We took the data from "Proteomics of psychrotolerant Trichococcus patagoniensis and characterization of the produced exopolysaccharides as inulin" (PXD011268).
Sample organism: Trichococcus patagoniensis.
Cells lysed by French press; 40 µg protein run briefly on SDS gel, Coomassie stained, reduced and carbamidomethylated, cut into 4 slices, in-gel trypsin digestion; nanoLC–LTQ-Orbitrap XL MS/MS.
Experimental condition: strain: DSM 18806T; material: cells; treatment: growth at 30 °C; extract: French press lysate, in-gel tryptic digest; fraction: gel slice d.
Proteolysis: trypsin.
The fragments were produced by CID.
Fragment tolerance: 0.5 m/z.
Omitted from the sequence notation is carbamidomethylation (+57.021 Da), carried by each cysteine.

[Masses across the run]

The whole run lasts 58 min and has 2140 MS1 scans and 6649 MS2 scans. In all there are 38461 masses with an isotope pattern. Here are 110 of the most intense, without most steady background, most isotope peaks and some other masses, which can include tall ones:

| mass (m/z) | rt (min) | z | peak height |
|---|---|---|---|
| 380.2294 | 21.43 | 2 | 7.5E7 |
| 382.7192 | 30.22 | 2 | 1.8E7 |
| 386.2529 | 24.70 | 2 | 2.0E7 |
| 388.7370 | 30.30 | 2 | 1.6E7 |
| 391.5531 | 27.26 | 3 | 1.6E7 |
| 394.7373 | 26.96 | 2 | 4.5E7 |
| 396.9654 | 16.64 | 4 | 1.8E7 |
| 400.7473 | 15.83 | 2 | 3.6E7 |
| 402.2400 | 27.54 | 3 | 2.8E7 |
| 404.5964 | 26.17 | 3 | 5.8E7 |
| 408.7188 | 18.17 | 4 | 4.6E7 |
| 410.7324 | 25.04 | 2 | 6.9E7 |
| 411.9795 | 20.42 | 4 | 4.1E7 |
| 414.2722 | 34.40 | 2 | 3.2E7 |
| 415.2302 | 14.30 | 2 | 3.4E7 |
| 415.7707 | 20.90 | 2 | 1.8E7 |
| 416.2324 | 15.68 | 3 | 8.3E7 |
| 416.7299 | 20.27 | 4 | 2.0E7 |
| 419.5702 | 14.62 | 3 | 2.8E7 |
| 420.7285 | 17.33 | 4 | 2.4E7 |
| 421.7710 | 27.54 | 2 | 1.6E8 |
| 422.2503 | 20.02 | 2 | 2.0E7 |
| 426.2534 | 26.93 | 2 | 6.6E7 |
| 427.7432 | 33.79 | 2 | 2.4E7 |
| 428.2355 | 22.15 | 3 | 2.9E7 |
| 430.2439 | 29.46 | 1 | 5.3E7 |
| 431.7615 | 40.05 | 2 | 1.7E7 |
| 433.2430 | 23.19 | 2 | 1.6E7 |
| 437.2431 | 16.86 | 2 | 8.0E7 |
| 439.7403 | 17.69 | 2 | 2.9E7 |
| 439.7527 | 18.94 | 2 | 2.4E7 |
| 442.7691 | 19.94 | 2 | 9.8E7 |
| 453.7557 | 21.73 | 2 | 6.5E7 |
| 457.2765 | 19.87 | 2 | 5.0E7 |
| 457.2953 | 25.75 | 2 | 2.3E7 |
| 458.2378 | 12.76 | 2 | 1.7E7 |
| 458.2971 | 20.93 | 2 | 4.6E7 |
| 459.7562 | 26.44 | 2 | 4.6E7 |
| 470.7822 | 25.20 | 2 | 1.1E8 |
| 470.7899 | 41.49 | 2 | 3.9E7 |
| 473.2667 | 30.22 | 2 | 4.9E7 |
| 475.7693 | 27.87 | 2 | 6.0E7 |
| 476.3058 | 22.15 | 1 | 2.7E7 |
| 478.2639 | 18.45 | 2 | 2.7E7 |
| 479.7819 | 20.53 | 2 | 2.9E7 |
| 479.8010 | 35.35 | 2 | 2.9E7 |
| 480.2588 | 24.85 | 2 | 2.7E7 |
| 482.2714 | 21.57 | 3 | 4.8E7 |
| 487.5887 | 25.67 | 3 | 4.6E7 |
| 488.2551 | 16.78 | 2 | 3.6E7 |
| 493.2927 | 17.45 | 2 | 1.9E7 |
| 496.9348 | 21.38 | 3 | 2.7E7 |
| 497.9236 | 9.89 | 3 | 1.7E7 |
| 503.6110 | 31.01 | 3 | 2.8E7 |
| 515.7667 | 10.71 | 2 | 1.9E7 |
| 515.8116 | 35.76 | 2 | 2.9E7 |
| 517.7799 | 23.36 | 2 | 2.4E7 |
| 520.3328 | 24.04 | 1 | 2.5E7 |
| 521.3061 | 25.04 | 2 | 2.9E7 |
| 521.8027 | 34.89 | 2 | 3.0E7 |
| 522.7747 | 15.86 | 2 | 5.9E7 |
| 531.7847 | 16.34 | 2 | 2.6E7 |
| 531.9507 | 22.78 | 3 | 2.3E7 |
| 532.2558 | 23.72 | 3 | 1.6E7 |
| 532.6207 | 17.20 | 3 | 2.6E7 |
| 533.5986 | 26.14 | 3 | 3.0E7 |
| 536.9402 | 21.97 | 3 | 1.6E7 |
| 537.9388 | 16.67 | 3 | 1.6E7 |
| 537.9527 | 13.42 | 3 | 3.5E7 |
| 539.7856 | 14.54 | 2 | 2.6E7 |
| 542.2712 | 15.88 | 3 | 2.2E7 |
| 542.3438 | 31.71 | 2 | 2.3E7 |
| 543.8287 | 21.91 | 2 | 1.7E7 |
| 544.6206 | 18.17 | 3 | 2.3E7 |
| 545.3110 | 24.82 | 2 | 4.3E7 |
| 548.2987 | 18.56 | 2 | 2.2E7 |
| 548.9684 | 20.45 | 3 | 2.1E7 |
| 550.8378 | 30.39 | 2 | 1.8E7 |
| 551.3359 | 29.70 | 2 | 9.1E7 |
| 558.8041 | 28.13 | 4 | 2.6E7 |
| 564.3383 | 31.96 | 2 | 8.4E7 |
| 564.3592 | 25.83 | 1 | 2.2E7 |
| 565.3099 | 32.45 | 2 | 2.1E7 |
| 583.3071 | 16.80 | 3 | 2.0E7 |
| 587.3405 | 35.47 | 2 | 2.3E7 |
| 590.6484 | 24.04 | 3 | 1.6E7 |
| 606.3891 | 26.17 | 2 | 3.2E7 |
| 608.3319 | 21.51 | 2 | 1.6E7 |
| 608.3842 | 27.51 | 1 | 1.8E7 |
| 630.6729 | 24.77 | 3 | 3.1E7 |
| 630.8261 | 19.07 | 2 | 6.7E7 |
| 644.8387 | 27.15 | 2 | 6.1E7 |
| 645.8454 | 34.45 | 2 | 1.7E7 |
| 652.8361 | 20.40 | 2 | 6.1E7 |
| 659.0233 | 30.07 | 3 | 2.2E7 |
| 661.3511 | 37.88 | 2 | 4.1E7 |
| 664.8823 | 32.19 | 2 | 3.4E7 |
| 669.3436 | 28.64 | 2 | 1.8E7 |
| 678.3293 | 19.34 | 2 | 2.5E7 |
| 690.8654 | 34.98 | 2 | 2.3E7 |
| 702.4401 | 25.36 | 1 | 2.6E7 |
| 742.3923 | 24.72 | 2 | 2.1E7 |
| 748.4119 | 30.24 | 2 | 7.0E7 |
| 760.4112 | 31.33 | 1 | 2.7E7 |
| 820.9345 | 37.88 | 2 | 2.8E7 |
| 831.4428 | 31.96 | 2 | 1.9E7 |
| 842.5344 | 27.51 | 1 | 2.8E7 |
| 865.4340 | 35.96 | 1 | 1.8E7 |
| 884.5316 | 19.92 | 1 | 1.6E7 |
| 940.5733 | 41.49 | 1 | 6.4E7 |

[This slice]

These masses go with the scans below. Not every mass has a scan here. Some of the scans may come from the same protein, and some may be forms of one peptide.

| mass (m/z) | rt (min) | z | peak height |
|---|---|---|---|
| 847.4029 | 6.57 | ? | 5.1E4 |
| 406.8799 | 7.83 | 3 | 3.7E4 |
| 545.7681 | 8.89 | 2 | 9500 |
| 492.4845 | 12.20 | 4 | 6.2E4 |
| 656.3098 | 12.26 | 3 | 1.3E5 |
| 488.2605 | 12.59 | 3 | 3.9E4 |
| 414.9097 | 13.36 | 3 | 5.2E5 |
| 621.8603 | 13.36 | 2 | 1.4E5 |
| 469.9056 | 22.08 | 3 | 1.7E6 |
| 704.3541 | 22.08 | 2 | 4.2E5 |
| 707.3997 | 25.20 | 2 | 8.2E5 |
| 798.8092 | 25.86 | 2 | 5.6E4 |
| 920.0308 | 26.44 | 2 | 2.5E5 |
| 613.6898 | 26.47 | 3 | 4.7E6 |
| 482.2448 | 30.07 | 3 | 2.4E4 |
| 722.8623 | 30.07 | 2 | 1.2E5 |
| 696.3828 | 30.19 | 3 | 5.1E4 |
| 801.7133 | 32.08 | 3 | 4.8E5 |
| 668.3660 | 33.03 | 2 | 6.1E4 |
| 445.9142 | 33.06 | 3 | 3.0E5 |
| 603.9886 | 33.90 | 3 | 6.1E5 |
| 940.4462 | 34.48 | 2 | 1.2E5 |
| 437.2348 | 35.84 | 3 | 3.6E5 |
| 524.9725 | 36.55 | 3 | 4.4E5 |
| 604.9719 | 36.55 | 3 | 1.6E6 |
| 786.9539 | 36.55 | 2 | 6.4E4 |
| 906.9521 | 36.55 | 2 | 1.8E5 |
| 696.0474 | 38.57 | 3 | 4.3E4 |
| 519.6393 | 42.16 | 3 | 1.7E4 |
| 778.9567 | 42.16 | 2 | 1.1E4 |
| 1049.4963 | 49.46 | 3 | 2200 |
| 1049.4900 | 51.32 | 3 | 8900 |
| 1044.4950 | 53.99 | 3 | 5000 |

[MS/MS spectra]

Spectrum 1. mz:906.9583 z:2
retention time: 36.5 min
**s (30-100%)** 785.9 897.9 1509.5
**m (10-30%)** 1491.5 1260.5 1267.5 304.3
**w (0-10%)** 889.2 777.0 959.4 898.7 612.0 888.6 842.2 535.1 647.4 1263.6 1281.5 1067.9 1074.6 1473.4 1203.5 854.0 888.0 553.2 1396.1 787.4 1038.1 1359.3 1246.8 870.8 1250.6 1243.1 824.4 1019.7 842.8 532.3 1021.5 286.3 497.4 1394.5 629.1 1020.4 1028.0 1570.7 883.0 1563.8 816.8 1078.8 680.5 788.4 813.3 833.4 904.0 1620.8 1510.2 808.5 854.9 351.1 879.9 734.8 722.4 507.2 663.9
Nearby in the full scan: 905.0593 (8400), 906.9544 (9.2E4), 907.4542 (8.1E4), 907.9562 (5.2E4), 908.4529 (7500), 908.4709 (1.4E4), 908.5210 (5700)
Suggested sequence: ELPNVGEDALKDLDER (very strong)
Matched peaks: 785.9 -> y14++, 897.9 -> parent-H2O++, 1509.5 -> b14, 1491.5 -> b14-H2O, 1260.5 -> y11, 304.3 -> y2, 959.4 -> y8, 888.6 -> y7, 535.1 -> b5-H2O, 647.4 -> y5, 1263.6 -> b12-H2O, 1281.5 -> b12, 1074.6 -> y9, 1203.5 -> y10, 553.2 -> b5, 532.3 -> y4, 1021.5 -> b10-NH3, 1394.5 -> b13, 629.1 -> y5-H2O, 1020.4 -> b10-H2O

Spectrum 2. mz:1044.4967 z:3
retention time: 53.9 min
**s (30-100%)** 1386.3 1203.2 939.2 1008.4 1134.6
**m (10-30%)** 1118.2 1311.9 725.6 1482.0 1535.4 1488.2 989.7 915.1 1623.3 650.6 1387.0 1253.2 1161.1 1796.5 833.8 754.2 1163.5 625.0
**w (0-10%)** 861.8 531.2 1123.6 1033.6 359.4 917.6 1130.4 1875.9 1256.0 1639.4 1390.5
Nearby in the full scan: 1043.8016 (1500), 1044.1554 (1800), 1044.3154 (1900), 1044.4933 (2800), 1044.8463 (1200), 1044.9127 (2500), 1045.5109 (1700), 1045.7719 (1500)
Suggested sequence: IM(+15.99)PEEDMPYMPDGTPVDIMLNPLGVPSR as its M+1 isotope (weak) or IMPEEDM(+15.99)PYMPDGTPVDIMLNPLGVPSR as its M+1 isotope (very weak) or IMPEEDMPYM(+15.99)PDGTPVDIMLNPLGVPSR as its M+1 isotope (very weak)
Too few site-determining ions to place the modification firmly.
Matched peaks for the first candidate: 1386.3 -> b25++, 1203.2 -> b21++, 939.2 -> y18++, 1134.6 -> y21++, 1311.9 -> y12, 725.6 -> y7, 1253.2 -> b10, 833.8 -> y16++, 754.2 -> y14++, 359.4 -> y3

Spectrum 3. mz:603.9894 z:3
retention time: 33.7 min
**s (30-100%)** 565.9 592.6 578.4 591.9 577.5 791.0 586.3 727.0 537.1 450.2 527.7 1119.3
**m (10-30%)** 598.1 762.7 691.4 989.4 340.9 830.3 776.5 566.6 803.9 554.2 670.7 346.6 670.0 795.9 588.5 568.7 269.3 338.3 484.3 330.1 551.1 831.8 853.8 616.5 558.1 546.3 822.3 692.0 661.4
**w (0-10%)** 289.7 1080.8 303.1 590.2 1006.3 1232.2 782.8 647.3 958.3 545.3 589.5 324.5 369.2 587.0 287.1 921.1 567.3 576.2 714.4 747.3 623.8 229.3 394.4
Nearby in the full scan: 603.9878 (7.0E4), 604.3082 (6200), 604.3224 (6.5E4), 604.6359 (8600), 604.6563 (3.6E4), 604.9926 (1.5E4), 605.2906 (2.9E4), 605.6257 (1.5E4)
Suggested sequence: DNGALDKYEIIKFQR (very strong)
Matched peaks: 565.9 -> y14+++, 578.4 -> y4, 791.0 -> y13++, 586.3 -> b6, 727.0 -> y11++, 450.2 -> y3, 527.7 -> y13+++, 1119.3 -> b10, 598.1 -> parent-H2O+++, 762.7 -> y12++, 691.4 -> y5, 670.7 -> y10++, 546.3 -> b14+++, 289.7 -> y4++, 303.1 -> y2, 1006.3 -> b9, 287.1 -> b3, 714.4 -> b7

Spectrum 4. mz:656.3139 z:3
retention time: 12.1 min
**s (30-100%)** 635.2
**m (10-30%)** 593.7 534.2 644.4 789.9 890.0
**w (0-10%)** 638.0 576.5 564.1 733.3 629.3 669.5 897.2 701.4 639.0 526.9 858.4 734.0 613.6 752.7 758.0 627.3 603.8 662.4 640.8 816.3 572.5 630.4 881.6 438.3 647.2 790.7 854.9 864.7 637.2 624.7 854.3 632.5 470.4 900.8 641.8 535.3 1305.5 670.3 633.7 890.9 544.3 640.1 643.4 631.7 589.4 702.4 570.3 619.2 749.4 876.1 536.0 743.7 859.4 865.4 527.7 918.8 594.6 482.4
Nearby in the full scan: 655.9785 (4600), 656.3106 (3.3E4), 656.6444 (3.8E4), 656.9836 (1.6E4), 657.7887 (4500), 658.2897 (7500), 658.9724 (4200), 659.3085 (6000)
Suggested sequence: STAEIKADM(+15.99)ENVKPM(+15.99)DR (very strong)
Matched peaks: 593.7 -> y15+++, 534.2 -> y4, 644.4 -> y5-H2O or b12-H2O++, 789.9 -> y13++, 890.0 -> y15++, 576.5 -> y9++, 669.5 -> y11++, 701.4 -> b7, 662.4 -> y5, 816.3 -> b8, 535.3 -> y4 isotope, 1305.5 -> b12, 702.4 -> b7 isotope

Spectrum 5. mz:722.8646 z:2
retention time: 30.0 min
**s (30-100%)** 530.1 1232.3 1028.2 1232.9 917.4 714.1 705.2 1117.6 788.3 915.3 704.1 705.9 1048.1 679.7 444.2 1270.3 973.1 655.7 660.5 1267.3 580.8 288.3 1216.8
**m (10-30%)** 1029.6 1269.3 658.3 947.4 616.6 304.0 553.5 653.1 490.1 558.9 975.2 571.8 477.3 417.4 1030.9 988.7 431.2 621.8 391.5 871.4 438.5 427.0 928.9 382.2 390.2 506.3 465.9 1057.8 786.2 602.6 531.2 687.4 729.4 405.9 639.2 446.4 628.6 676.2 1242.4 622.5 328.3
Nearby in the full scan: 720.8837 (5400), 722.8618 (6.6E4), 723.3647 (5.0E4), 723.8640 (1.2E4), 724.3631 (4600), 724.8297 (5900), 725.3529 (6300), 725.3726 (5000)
Suggested sequence: VLDEAEEEIELR (very strong)
Matched peaks: 530.1 -> y4, 1232.3 -> y10, 917.4 -> y7, 714.1 -> parent-H2O++, 1117.6 -> y9, 788.3 -> y6, 915.3 -> b8, 288.3 -> y2, 616.6 -> y10++, 786.2 -> b7, 531.2 -> y4 isotope, 639.2 -> b6-H2O, 328.3 -> b3

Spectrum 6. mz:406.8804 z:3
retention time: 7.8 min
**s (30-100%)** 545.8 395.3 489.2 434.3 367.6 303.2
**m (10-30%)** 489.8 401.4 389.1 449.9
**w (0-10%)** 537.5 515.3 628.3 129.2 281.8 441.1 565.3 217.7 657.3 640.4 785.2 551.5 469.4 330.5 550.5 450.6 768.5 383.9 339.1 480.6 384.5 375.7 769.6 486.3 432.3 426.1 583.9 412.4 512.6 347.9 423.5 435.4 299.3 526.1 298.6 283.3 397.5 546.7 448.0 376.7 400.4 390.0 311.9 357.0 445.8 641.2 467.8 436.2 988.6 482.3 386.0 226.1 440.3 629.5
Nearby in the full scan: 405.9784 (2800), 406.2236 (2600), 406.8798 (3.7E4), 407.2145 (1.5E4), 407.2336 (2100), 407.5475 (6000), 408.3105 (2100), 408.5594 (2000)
Suggested sequence: KINEGDKMAGR (very strong)
Matched peaks: 545.8 -> y10++, 489.2 -> y9++, 434.3 -> y4, 367.6 -> y7++, 303.2 -> y3, 449.9 -> b8-H2O++, 281.8 -> y5++, 657.3 -> b6, 432.3 -> y8++, 435.4 -> y4 isotope

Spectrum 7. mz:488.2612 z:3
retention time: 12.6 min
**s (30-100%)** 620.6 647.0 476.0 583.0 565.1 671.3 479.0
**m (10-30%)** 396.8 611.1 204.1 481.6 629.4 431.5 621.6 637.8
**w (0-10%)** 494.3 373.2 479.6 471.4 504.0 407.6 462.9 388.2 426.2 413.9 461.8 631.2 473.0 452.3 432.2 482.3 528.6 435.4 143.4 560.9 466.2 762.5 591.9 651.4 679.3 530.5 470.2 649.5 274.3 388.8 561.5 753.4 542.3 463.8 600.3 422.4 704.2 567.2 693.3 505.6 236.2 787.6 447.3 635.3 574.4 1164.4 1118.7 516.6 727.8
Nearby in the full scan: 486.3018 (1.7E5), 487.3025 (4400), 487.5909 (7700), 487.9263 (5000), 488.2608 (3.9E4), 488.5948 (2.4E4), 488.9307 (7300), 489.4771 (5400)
Suggested sequence: GIKNEEVKASMTR (very strong)
Matched peaks: 647.0 -> y11++, 583.0 -> y10++, 565.1 -> y5, 671.3 -> b6, 396.8 -> y7++ or b11+++, 204.1 -> y3++, 431.5 -> y11+++, 637.8 -> y11-H2O++, 494.3 -> y4, 542.3 -> b5, 693.3 -> y6, 1164.4 -> y10

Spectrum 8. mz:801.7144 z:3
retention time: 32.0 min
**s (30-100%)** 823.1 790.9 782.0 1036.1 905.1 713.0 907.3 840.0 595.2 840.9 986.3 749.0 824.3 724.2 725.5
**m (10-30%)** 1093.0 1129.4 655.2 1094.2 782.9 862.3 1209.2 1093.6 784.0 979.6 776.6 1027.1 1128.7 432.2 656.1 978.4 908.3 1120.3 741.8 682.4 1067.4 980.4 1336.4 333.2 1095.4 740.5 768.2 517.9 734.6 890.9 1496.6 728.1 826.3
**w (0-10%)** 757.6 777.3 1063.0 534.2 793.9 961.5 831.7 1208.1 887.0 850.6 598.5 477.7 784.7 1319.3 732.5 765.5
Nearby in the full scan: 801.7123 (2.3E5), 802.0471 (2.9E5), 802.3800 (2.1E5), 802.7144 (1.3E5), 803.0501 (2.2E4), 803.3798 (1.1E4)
Suggested sequence: AAHDSGAALLCQNDGVVEYVDAK (very strong)
Matched peaks: 823.1 -> y7, 790.9 -> b16++, 782.0 -> b16-H2O++, 1036.1 -> b20++, 905.1 -> b18++, 713.0 -> b14++, 907.3 -> b10, 840.0 -> b17++, 595.2 -> y5, 986.3 -> b19++, 749.0 -> y13++, 824.3 -> y7 isotope, 724.2 -> y6, 1129.4 -> b22++, 655.2 -> b13++, 862.3 -> y15++, 1093.6 -> b21++, 979.6 -> y9, 1027.1 -> b20-H2O++, 432.2 -> y4, 908.3 -> b10 isotope, 741.8 -> b15++, 1067.4 -> b11, 980.4 -> y9 isotope, 1336.4 -> y12, 333.2 -> y3, 1496.6 -> y13, 534.2 -> b11++, 961.5 -> y18++, 598.5 -> b12++, 1319.3 -> y12-NH3

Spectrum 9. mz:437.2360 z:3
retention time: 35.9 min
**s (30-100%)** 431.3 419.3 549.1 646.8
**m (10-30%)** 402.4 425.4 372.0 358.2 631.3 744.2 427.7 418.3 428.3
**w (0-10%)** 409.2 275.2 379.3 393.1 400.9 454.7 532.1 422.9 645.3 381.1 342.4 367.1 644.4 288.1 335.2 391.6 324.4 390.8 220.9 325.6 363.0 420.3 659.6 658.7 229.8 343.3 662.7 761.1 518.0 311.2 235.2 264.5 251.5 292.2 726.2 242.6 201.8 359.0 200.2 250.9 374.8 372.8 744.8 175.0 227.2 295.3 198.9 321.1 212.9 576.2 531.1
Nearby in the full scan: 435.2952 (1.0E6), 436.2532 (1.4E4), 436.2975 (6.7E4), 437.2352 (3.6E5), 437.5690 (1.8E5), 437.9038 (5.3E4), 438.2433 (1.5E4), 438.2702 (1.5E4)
Suggested sequence: QFKDELFNLR (very strong)
Matched peaks: 431.3 -> parent-H2O+++, 549.1 -> y4, 402.4 -> y3, 631.3 -> b5-NH3, 275.2 -> y4++, 288.1 -> y2, 175.0 -> y1

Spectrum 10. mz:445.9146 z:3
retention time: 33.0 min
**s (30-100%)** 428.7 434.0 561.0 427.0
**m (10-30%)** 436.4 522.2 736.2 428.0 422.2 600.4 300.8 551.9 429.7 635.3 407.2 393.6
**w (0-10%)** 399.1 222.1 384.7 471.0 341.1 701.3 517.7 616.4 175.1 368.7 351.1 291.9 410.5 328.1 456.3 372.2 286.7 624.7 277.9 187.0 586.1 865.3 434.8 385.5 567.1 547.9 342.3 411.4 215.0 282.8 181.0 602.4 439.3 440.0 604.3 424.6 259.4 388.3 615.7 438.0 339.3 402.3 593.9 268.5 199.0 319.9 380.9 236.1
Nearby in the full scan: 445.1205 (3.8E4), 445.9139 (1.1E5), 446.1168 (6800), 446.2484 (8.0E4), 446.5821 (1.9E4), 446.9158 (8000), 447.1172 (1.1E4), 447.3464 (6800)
Suggested sequence: SQRVETLDFLK (very strong)
Matched peaks: 561.0 -> y9++, 522.2 -> y4, 736.2 -> y6, 600.4 -> b5, 300.8 -> b5++, 551.9 -> y9-H2O++, 635.3 -> y5, 407.2 -> y3, 701.3 -> b6, 368.7 -> y6++, 351.1 -> b6++, 372.2 -> b3, 865.3 -> y7, 199.0 -> b2-NH3

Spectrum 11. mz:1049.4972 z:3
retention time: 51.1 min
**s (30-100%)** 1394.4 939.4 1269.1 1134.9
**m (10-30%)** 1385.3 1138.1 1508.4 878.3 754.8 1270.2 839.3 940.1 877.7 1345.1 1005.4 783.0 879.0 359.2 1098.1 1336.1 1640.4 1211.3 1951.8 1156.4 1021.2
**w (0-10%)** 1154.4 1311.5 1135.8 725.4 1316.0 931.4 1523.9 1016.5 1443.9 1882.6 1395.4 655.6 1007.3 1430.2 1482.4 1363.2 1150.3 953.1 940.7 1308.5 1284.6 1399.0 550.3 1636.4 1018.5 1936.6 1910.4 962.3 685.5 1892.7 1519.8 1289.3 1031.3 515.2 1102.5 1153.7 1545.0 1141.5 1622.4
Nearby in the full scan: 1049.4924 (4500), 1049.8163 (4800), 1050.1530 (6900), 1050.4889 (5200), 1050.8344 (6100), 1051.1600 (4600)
Suggested sequence: IM(+15.99)PEEDM(+15.99)PYMPDGTPVDIMLNPLGVPSR (strong)
Matched peaks: 1394.4 -> b25++, 939.4 -> y18++, 1269.1 -> b10, 1134.9 -> y21++, 1138.1 -> b9, 1508.4 -> y27-H2O++ or y27-NH3++, 878.3 -> b7, 754.8 -> y14++, 1270.2 -> b10 isotope, 839.3 -> y8, 1345.1 -> b24++, 1005.4 -> y19++, 359.2 -> y3, 1098.1 -> b19++, 1336.1 -> b24-H2O++, 1211.3 -> b21++, 1154.4 -> b20++, 1311.5 -> y12, 725.4 -> y7, 515.2 -> y5

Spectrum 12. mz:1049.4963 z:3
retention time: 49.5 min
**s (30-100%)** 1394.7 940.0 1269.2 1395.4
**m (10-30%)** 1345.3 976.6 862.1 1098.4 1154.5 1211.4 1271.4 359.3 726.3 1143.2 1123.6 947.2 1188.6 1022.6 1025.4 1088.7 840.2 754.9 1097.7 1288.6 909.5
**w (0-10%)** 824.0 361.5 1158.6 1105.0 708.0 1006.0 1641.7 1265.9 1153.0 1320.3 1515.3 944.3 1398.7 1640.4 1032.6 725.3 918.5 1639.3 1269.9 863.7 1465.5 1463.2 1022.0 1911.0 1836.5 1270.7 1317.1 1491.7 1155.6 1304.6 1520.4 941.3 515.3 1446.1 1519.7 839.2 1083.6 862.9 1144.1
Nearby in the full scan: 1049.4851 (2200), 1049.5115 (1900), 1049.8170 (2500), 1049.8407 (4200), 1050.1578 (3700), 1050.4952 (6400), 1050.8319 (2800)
The same precursor as scan 11, but 2 min earlier. A modification may sit on another residue here, which would move the fragments between the two sites. Shared peaks include that scan's b21++, b24++, b25++, y3, y5, y7, y8 and y14++.
Suggested sequence: IM(+15.99)PEEDMPYM(+15.99)PDGTPVDIMLNPLGVPSR (weak) or IMPEEDM(+15.99)PYM(+15.99)PDGTPVDIMLNPLGVPSR (very weak)
Too few site-determining ions to place the modification firmly.
Matched peaks for the first candidate: 1394.7 -> b25++, 940.0 -> y18++, 1269.2 -> b10, 1395.4 -> y25++, 1345.3 -> b24++, 862.1 -> b7, 1098.4 -> b19++, 1154.5 -> b20++, 1211.4 -> b21++, 359.3 -> y3, 1143.2 -> y21++, 1088.7 -> b19-H2O++, 754.9 -> y14++, 909.5 -> b16-H2O++, 1265.9 -> y23++, 1640.4 -> b14 isotope, 1032.6 -> b18++, 725.3 -> y7, 918.5 -> b16++, 1639.3 -> b14, 1520.4 -> b13-H2O, 941.3 -> b8-H2O, 515.3 -> y5, 839.2 -> y8, 1083.6 -> y10

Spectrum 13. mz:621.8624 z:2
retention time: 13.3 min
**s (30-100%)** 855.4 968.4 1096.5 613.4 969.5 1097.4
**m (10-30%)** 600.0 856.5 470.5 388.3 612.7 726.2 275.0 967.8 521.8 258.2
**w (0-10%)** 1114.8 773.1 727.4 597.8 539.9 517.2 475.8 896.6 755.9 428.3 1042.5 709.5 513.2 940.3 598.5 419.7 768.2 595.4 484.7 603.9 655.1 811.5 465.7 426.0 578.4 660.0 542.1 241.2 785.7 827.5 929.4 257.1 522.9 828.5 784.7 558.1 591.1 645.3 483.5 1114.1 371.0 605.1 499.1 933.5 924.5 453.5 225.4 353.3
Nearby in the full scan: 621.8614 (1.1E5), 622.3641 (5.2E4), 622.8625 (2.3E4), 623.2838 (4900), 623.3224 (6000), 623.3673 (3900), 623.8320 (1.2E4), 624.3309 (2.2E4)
Suggested sequence: TVLRQQELQK (very strong)
Matched peaks: 855.4 -> b7, 968.4 -> b8, 1096.5 -> b9, 969.5 -> b8 isotope, 1097.4 -> b9 isotope, 856.5 -> b7 isotope, 388.3 -> y3, 612.7 -> parent-H2O++, 726.2 -> b6, 275.0 -> y2, 521.8 -> y8++, 773.1 -> y6, 727.4 -> b6 isotope, 517.2 -> y4, 1042.5 -> y8, 929.4 -> y7, 257.1 -> y2-H2O, 645.3 -> y5, 371.0 -> y3-NH3

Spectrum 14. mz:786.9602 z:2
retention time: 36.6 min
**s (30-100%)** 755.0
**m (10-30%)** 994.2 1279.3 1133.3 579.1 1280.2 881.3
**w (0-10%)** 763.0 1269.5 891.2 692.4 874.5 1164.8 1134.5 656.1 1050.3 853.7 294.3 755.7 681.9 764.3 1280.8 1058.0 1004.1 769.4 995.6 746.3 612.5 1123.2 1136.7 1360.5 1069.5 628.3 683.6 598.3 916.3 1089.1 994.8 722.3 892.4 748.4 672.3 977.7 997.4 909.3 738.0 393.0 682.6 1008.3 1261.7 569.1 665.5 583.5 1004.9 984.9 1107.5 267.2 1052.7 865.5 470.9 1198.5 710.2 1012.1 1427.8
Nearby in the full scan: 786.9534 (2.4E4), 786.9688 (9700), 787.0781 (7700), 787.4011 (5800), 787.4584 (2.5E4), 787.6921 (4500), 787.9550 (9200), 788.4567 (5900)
Suggested sequence: VLVKELQALGLDM(+15.99)K (very strong)
Matched peaks: 994.2 -> b9, 1133.3 -> y10, 579.1 -> y5, 881.3 -> b8, 763.0 -> y7, 891.2 -> y8, 692.4 -> y6, 1134.5 -> y10 isotope, 1360.5 -> y12, 892.4 -> y8 isotope, 569.1 -> b5

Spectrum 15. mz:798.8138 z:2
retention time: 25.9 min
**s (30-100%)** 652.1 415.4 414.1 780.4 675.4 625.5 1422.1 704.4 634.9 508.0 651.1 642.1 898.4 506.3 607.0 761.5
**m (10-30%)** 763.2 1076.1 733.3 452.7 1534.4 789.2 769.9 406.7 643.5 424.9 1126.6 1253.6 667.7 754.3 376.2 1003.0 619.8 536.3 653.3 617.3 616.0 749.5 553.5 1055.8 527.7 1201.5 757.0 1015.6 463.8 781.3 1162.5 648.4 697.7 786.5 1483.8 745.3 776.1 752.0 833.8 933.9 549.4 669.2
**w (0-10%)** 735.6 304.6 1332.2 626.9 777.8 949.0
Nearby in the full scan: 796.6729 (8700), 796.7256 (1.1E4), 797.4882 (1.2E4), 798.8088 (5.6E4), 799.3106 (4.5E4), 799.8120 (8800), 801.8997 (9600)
Suggested sequence: DMDEEDDVVNMER (strong) or DMDEEDVDVNMER (very weak)
The peaks leave doubt about the order of one residue pair.
Matched peaks for the first candidate: 1162.5 -> b10, 648.4 -> y5, 549.4 -> y4

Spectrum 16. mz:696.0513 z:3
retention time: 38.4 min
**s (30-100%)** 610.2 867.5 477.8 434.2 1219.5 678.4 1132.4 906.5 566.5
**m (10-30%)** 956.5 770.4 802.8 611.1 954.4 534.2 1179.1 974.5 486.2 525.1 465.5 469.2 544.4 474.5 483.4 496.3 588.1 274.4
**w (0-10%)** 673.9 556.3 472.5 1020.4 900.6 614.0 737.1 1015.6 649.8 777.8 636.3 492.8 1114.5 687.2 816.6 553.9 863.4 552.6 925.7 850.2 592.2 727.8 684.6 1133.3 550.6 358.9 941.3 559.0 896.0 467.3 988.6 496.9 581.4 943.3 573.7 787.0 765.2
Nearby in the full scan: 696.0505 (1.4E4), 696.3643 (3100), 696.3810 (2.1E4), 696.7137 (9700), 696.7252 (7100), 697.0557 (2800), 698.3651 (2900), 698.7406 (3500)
Suggested sequence: IFTREAGDELSPGVNLLVR (very strong)
Matched peaks: 610.2 -> b11++, 867.5 -> y8, 477.8 -> y9++, 434.2 -> y8++, 1219.5 -> b11, 678.4 -> b13-H2O++, 1132.4 -> b10, 906.5 -> b17++, 566.5 -> b10++, 956.5 -> b18++, 770.4 -> y7, 954.4 -> y9, 534.2 -> y10++, 469.2 -> y9-NH3++ or y9-H2O++, 737.1 -> b14++, 649.8 -> b12-H2O++, 1114.5 -> b10-H2O, 687.2 -> b13++, 863.4 -> y16++, 727.8 -> b14-H2O++, 1133.3 -> b10 isotope

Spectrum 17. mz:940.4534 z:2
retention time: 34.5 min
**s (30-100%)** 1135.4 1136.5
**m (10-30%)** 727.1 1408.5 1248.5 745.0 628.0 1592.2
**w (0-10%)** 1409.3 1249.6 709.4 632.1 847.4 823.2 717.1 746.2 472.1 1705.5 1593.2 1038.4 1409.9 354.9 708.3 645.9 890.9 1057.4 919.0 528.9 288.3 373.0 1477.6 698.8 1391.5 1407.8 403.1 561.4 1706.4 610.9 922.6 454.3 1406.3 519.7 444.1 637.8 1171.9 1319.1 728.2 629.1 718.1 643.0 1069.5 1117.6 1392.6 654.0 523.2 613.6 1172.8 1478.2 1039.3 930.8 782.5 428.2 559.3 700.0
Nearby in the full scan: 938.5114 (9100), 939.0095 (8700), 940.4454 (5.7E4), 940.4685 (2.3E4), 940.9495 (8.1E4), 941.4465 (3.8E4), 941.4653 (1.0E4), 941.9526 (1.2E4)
Suggested sequence: VSEGVCLPSQDFSADIR (very strong)
Matched peaks: 1135.4 -> y10, 1136.5 -> y10 isotope, 727.1 -> b7-H2O, 1408.5 -> y12, 1248.5 -> y11, 745.0 -> b7, 1592.2 -> b15, 1409.3 -> y12 isotope, 1249.6 -> y11 isotope, 632.1 -> b6, 847.4 -> y15++, 823.2 -> y7, 717.1 -> a7, 746.2 -> b7 isotope, 472.1 -> b5, 1705.5 -> b16, 1593.2 -> b15 isotope, 1038.4 -> y9, 354.9 -> b4-H2O, 708.3 -> y6, 890.9 -> y16++, 1057.4 -> b10, 373.0 -> b4, 1477.6 -> b14, 1391.5 -> y12-NH3, 403.1 -> y3, 561.4 -> y5, 1706.4 -> b16 isotope, 454.3 -> b5-H2O, 519.7 -> y9++, 444.1 -> a5, 728.2 -> b7-H2O isotope, 1392.6 -> y12-NH3 isotope

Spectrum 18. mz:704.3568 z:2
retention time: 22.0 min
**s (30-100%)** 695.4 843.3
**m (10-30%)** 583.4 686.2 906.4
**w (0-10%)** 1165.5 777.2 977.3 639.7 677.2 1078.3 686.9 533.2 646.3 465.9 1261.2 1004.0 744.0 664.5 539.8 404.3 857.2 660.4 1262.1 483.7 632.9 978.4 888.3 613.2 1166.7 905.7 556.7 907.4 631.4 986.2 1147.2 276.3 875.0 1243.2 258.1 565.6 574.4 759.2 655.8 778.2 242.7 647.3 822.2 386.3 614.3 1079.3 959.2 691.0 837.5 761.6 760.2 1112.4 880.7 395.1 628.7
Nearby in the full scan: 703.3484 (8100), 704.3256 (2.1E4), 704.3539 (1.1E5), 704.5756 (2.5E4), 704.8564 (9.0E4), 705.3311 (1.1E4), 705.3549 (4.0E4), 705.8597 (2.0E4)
Suggested sequence: ELSTAEMIEKEK (very strong)
Matched peaks: 695.4 -> parent-H2O++, 583.4 -> y10++, 906.4 -> y7, 1165.5 -> y10, 777.2 -> y6, 977.3 -> y8, 639.7 -> y11++, 1078.3 -> y9, 533.2 -> y4, 646.3 -> y5, 539.8 -> y9++, 404.3 -> y3, 857.2 -> b8-H2O, 978.4 -> y8 isotope, 888.3 -> y7-H2O, 1166.7 -> y10 isotope, 907.4 -> y7 isotope, 778.2 -> y6 isotope, 647.3 -> y5 isotope, 1079.3 -> y9 isotope

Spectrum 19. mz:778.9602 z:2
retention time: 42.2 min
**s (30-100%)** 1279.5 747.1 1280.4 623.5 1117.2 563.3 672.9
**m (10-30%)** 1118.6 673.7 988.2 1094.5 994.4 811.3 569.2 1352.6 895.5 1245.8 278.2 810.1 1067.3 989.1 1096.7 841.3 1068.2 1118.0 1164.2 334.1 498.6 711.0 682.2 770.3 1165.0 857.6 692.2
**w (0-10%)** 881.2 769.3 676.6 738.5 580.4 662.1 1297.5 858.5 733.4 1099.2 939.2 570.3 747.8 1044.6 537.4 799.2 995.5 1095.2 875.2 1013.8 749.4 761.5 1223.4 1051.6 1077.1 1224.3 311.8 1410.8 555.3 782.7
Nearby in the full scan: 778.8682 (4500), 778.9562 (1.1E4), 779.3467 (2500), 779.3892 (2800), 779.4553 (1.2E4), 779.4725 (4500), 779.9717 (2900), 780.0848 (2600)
Relative to scan 14, this peptide measures about 16.00 Da lighter. Recurring here: that scan's b5, b8 and b9. Shifted by that mass: scan 14's y5 to 563.3, y7 to 747.1, y8 to 875.2, y10 to 1117.2.
Suggested sequence: VLVKELQALGLDMK (very strong)
Matched peaks: 1279.5 -> b12, 747.1 -> y7, 1280.4 -> b12 isotope, 623.5 -> y11++, 1117.2 -> y10, 563.3 -> y5, 672.9 -> y12++, 988.2 -> y9, 994.4 -> b9, 569.2 -> b5, 278.2 -> y2, 989.1 -> y9 isotope, 682.2 -> b6, 881.2 -> b8, 570.3 -> b5 isotope, 995.5 -> b9 isotope, 875.2 -> y8, 1051.6 -> b10, 1410.8 -> b13

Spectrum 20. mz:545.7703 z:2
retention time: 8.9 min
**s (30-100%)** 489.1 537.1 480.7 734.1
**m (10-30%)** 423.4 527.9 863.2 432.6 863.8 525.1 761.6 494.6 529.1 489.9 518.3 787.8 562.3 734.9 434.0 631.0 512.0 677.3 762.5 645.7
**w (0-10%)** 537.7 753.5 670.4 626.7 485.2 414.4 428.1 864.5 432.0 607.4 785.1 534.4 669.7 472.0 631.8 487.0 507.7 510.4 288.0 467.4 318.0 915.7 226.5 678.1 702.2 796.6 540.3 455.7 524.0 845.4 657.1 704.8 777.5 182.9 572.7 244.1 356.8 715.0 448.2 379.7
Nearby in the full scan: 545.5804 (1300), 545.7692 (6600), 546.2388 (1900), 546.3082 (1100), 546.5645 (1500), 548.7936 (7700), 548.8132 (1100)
Relative to scan 6, the neutral mass is about 128.09 Da lighter. Shared peaks include that scan's y4, y8++ and y9++.
Suggested sequence: INEGDKMAGR (very strong)
Matched peaks: 489.1 -> y9++, 734.1 -> y7, 863.2 -> y8, 562.3 -> y5, 734.9 -> y7 isotope, 434.0 -> y4, 512.0 -> b5-NH3, 677.3 -> y6, 432.0 -> y8++, 845.4 -> y8-H2O, 657.1 -> b6

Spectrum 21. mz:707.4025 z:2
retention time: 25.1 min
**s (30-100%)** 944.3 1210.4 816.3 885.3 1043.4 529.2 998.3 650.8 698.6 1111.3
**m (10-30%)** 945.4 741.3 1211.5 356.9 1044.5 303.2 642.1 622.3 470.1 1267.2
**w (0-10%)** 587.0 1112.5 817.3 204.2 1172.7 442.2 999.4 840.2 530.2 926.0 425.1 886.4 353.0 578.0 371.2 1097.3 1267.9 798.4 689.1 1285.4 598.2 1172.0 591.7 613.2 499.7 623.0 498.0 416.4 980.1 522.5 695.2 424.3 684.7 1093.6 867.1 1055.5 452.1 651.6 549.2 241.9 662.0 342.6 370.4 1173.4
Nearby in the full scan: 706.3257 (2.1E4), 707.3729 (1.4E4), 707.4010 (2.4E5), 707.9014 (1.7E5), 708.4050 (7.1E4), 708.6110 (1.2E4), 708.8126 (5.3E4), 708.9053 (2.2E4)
Suggested sequence: IGAEVKDGDILVGK (very strong)
Matched peaks: 944.3 -> y9, 1210.4 -> b12, 816.3 -> y8, 885.3 -> b9, 1043.4 -> y10, 529.2 -> y5, 998.3 -> b10, 650.8 -> y13++, 698.6 -> parent-H2O++, 1111.3 -> b11, 945.4 -> y9 isotope, 1211.5 -> b12 isotope, 356.9 -> b7++, 1044.5 -> y10 isotope, 303.2 -> y3, 622.3 -> y12++, 470.1 -> b5, 587.0 -> y11++, 817.3 -> y8 isotope, 204.2 -> y2, 1172.7 -> y11, 442.2 -> a5, 999.4 -> b10 isotope, 530.2 -> y5 isotope, 886.4 -> b9 isotope, 353.0 -> b4-H2O, 598.2 -> b6, 695.2 -> b7-H2O, 867.1 -> b9-H2O, 452.1 -> b5-H2O, 241.9 -> b3

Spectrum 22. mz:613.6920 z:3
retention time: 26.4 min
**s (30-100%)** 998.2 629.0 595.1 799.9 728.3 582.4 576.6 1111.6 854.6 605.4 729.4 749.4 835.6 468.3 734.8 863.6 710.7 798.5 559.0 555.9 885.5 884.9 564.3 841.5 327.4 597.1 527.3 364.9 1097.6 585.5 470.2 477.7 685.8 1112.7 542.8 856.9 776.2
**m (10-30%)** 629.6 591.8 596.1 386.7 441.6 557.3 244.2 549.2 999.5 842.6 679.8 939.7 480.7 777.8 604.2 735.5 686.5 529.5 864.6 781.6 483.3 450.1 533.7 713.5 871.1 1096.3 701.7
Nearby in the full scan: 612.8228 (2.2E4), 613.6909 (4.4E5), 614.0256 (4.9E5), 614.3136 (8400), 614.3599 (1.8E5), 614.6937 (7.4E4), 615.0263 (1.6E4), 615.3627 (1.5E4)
Compared with scan 21, the neutral mass is about 425.26 Da heavier. The peaks in common include scan 21's b5 and b11. Shifted by that mass, divided by the ion's charge: scan 21's y3 to 728.3 (y7 here), y11++ to 799.9 (y15++ here), y13++ to 863.6 (y17++ here).
Suggested sequence: IGAEVKDGDILVGKVTPK (very strong)
Matched peaks: 799.9 -> y15++, 728.3 -> y7, 1111.6 -> b11, 734.8 -> y14++, 863.6 -> y17++, 798.5 -> b16++, 564.3 -> y11++, 841.5 -> y8, 470.2 -> b5, 477.7 -> y9++, 685.8 -> y13++, 1112.7 -> b11 isotope, 557.3 -> y16+++, 244.2 -> y2, 842.6 -> y8 isotope, 713.5 -> b7

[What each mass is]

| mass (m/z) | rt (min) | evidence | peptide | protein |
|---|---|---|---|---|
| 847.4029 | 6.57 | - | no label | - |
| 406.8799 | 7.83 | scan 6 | KINEGDKMAGR | rpoB |
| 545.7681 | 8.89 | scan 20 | INEGDKMAGR | rpoB |
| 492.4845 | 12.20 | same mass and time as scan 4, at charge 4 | STAEIKADM(+15.99)ENVKPM(+15.99)DR | mfd |
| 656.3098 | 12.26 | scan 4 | STAEIKADM(+15.99)ENVKPM(+15.99)DR | mfd |
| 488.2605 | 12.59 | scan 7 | GIKNEEVKASMTR | mfd |
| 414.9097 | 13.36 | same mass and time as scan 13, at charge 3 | TVLRQQELQK | rpmC |
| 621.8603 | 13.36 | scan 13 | TVLRQQELQK | rpmC |
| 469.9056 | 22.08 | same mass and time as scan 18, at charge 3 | ELSTAEMIEKEK | rpmC |
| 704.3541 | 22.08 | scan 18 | ELSTAEMIEKEK | rpmC |
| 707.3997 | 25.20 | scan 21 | IGAEVKDGDILVGK | rpoB |
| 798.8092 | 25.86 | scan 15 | DMDEEDDVVNMER | rpoB |
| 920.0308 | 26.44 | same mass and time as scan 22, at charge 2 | IGAEVKDGDILVGKVTPK | rpoB |
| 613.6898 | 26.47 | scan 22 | IGAEVKDGDILVGKVTPK | rpoB |
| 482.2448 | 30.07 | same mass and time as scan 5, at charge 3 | VLDEAEEEIELR | rpoB |
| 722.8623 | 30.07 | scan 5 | VLDEAEEEIELR | rpoB |
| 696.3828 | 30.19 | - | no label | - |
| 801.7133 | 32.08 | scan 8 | AAHDSGAALLCQNDGVVEYVDAK | rpoB |
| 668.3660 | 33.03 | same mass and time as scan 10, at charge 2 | SQRVETLDFLK | mfd |
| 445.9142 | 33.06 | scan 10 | SQRVETLDFLK | mfd |
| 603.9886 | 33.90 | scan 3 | DNGALDKYEIIKFQR | rpoB |
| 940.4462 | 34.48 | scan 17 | VSEGVCLPSQDFSADIR | mfd |
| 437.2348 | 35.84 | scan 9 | QFKDELFNLR | rpmC |
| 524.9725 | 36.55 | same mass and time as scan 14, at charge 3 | VLVKELQALGLDM(+15.99)K | rpoB |
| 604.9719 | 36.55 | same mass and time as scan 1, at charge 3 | ELPNVGEDALKDLDER | rpoB |
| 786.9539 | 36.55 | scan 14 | VLVKELQALGLDM(+15.99)K | rpoB |
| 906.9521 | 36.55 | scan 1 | ELPNVGEDALKDLDER | rpoB |
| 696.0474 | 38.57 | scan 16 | IFTREAGDELSPGVNLLVR | rpoB |
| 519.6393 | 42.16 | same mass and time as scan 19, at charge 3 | VLVKELQALGLDMK | rpoB |
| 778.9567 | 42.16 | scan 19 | VLVKELQALGLDMK | rpoB |
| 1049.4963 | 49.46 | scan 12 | IM(+15.99)PEEDMPYM(+15.99)PDGTPVDIMLNPLGVPSR (site uncertain) | rpoB |
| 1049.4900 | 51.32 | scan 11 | IM(+15.99)PEEDM(+15.99)PYMPDGTPVDIMLNPLGVPSR | rpoB |
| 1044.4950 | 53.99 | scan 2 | IM(+15.99)PEEDMPYMPDGTPVDIMLNPLGVPSR as its M+1 isotope (site uncertain) | rpoB |

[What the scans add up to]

- Scans 1, 2, 3, 5, 6, 8, 11, 12, 14, 15, 16, 19, 20, 21 and 22: 12 peptides of DNA-directed RNA polymerase subunit beta (rpoB, A0A2T5IJE2). These scans cover residues 670-692, 699-713, 808-823, 828-845, 888-906, 914-924, 934-961 and 1126-1164 of its 1175 residues.
- Scans 4, 7, 10 and 17: 4 peptides of Transcription-repair-coupling factor (mfd, A0A2T5IPB0). These scans cover residues 100-110, 252-264, 333-349 and 629-645 of its 1178 residues.
- Scans 9, 13 and 18: 3 peptides of Large ribosomal subunit protein uL29 (rpmC, A0A2T5IP75). These scans cover residues 8-29 and 55-64 of its 64 residues.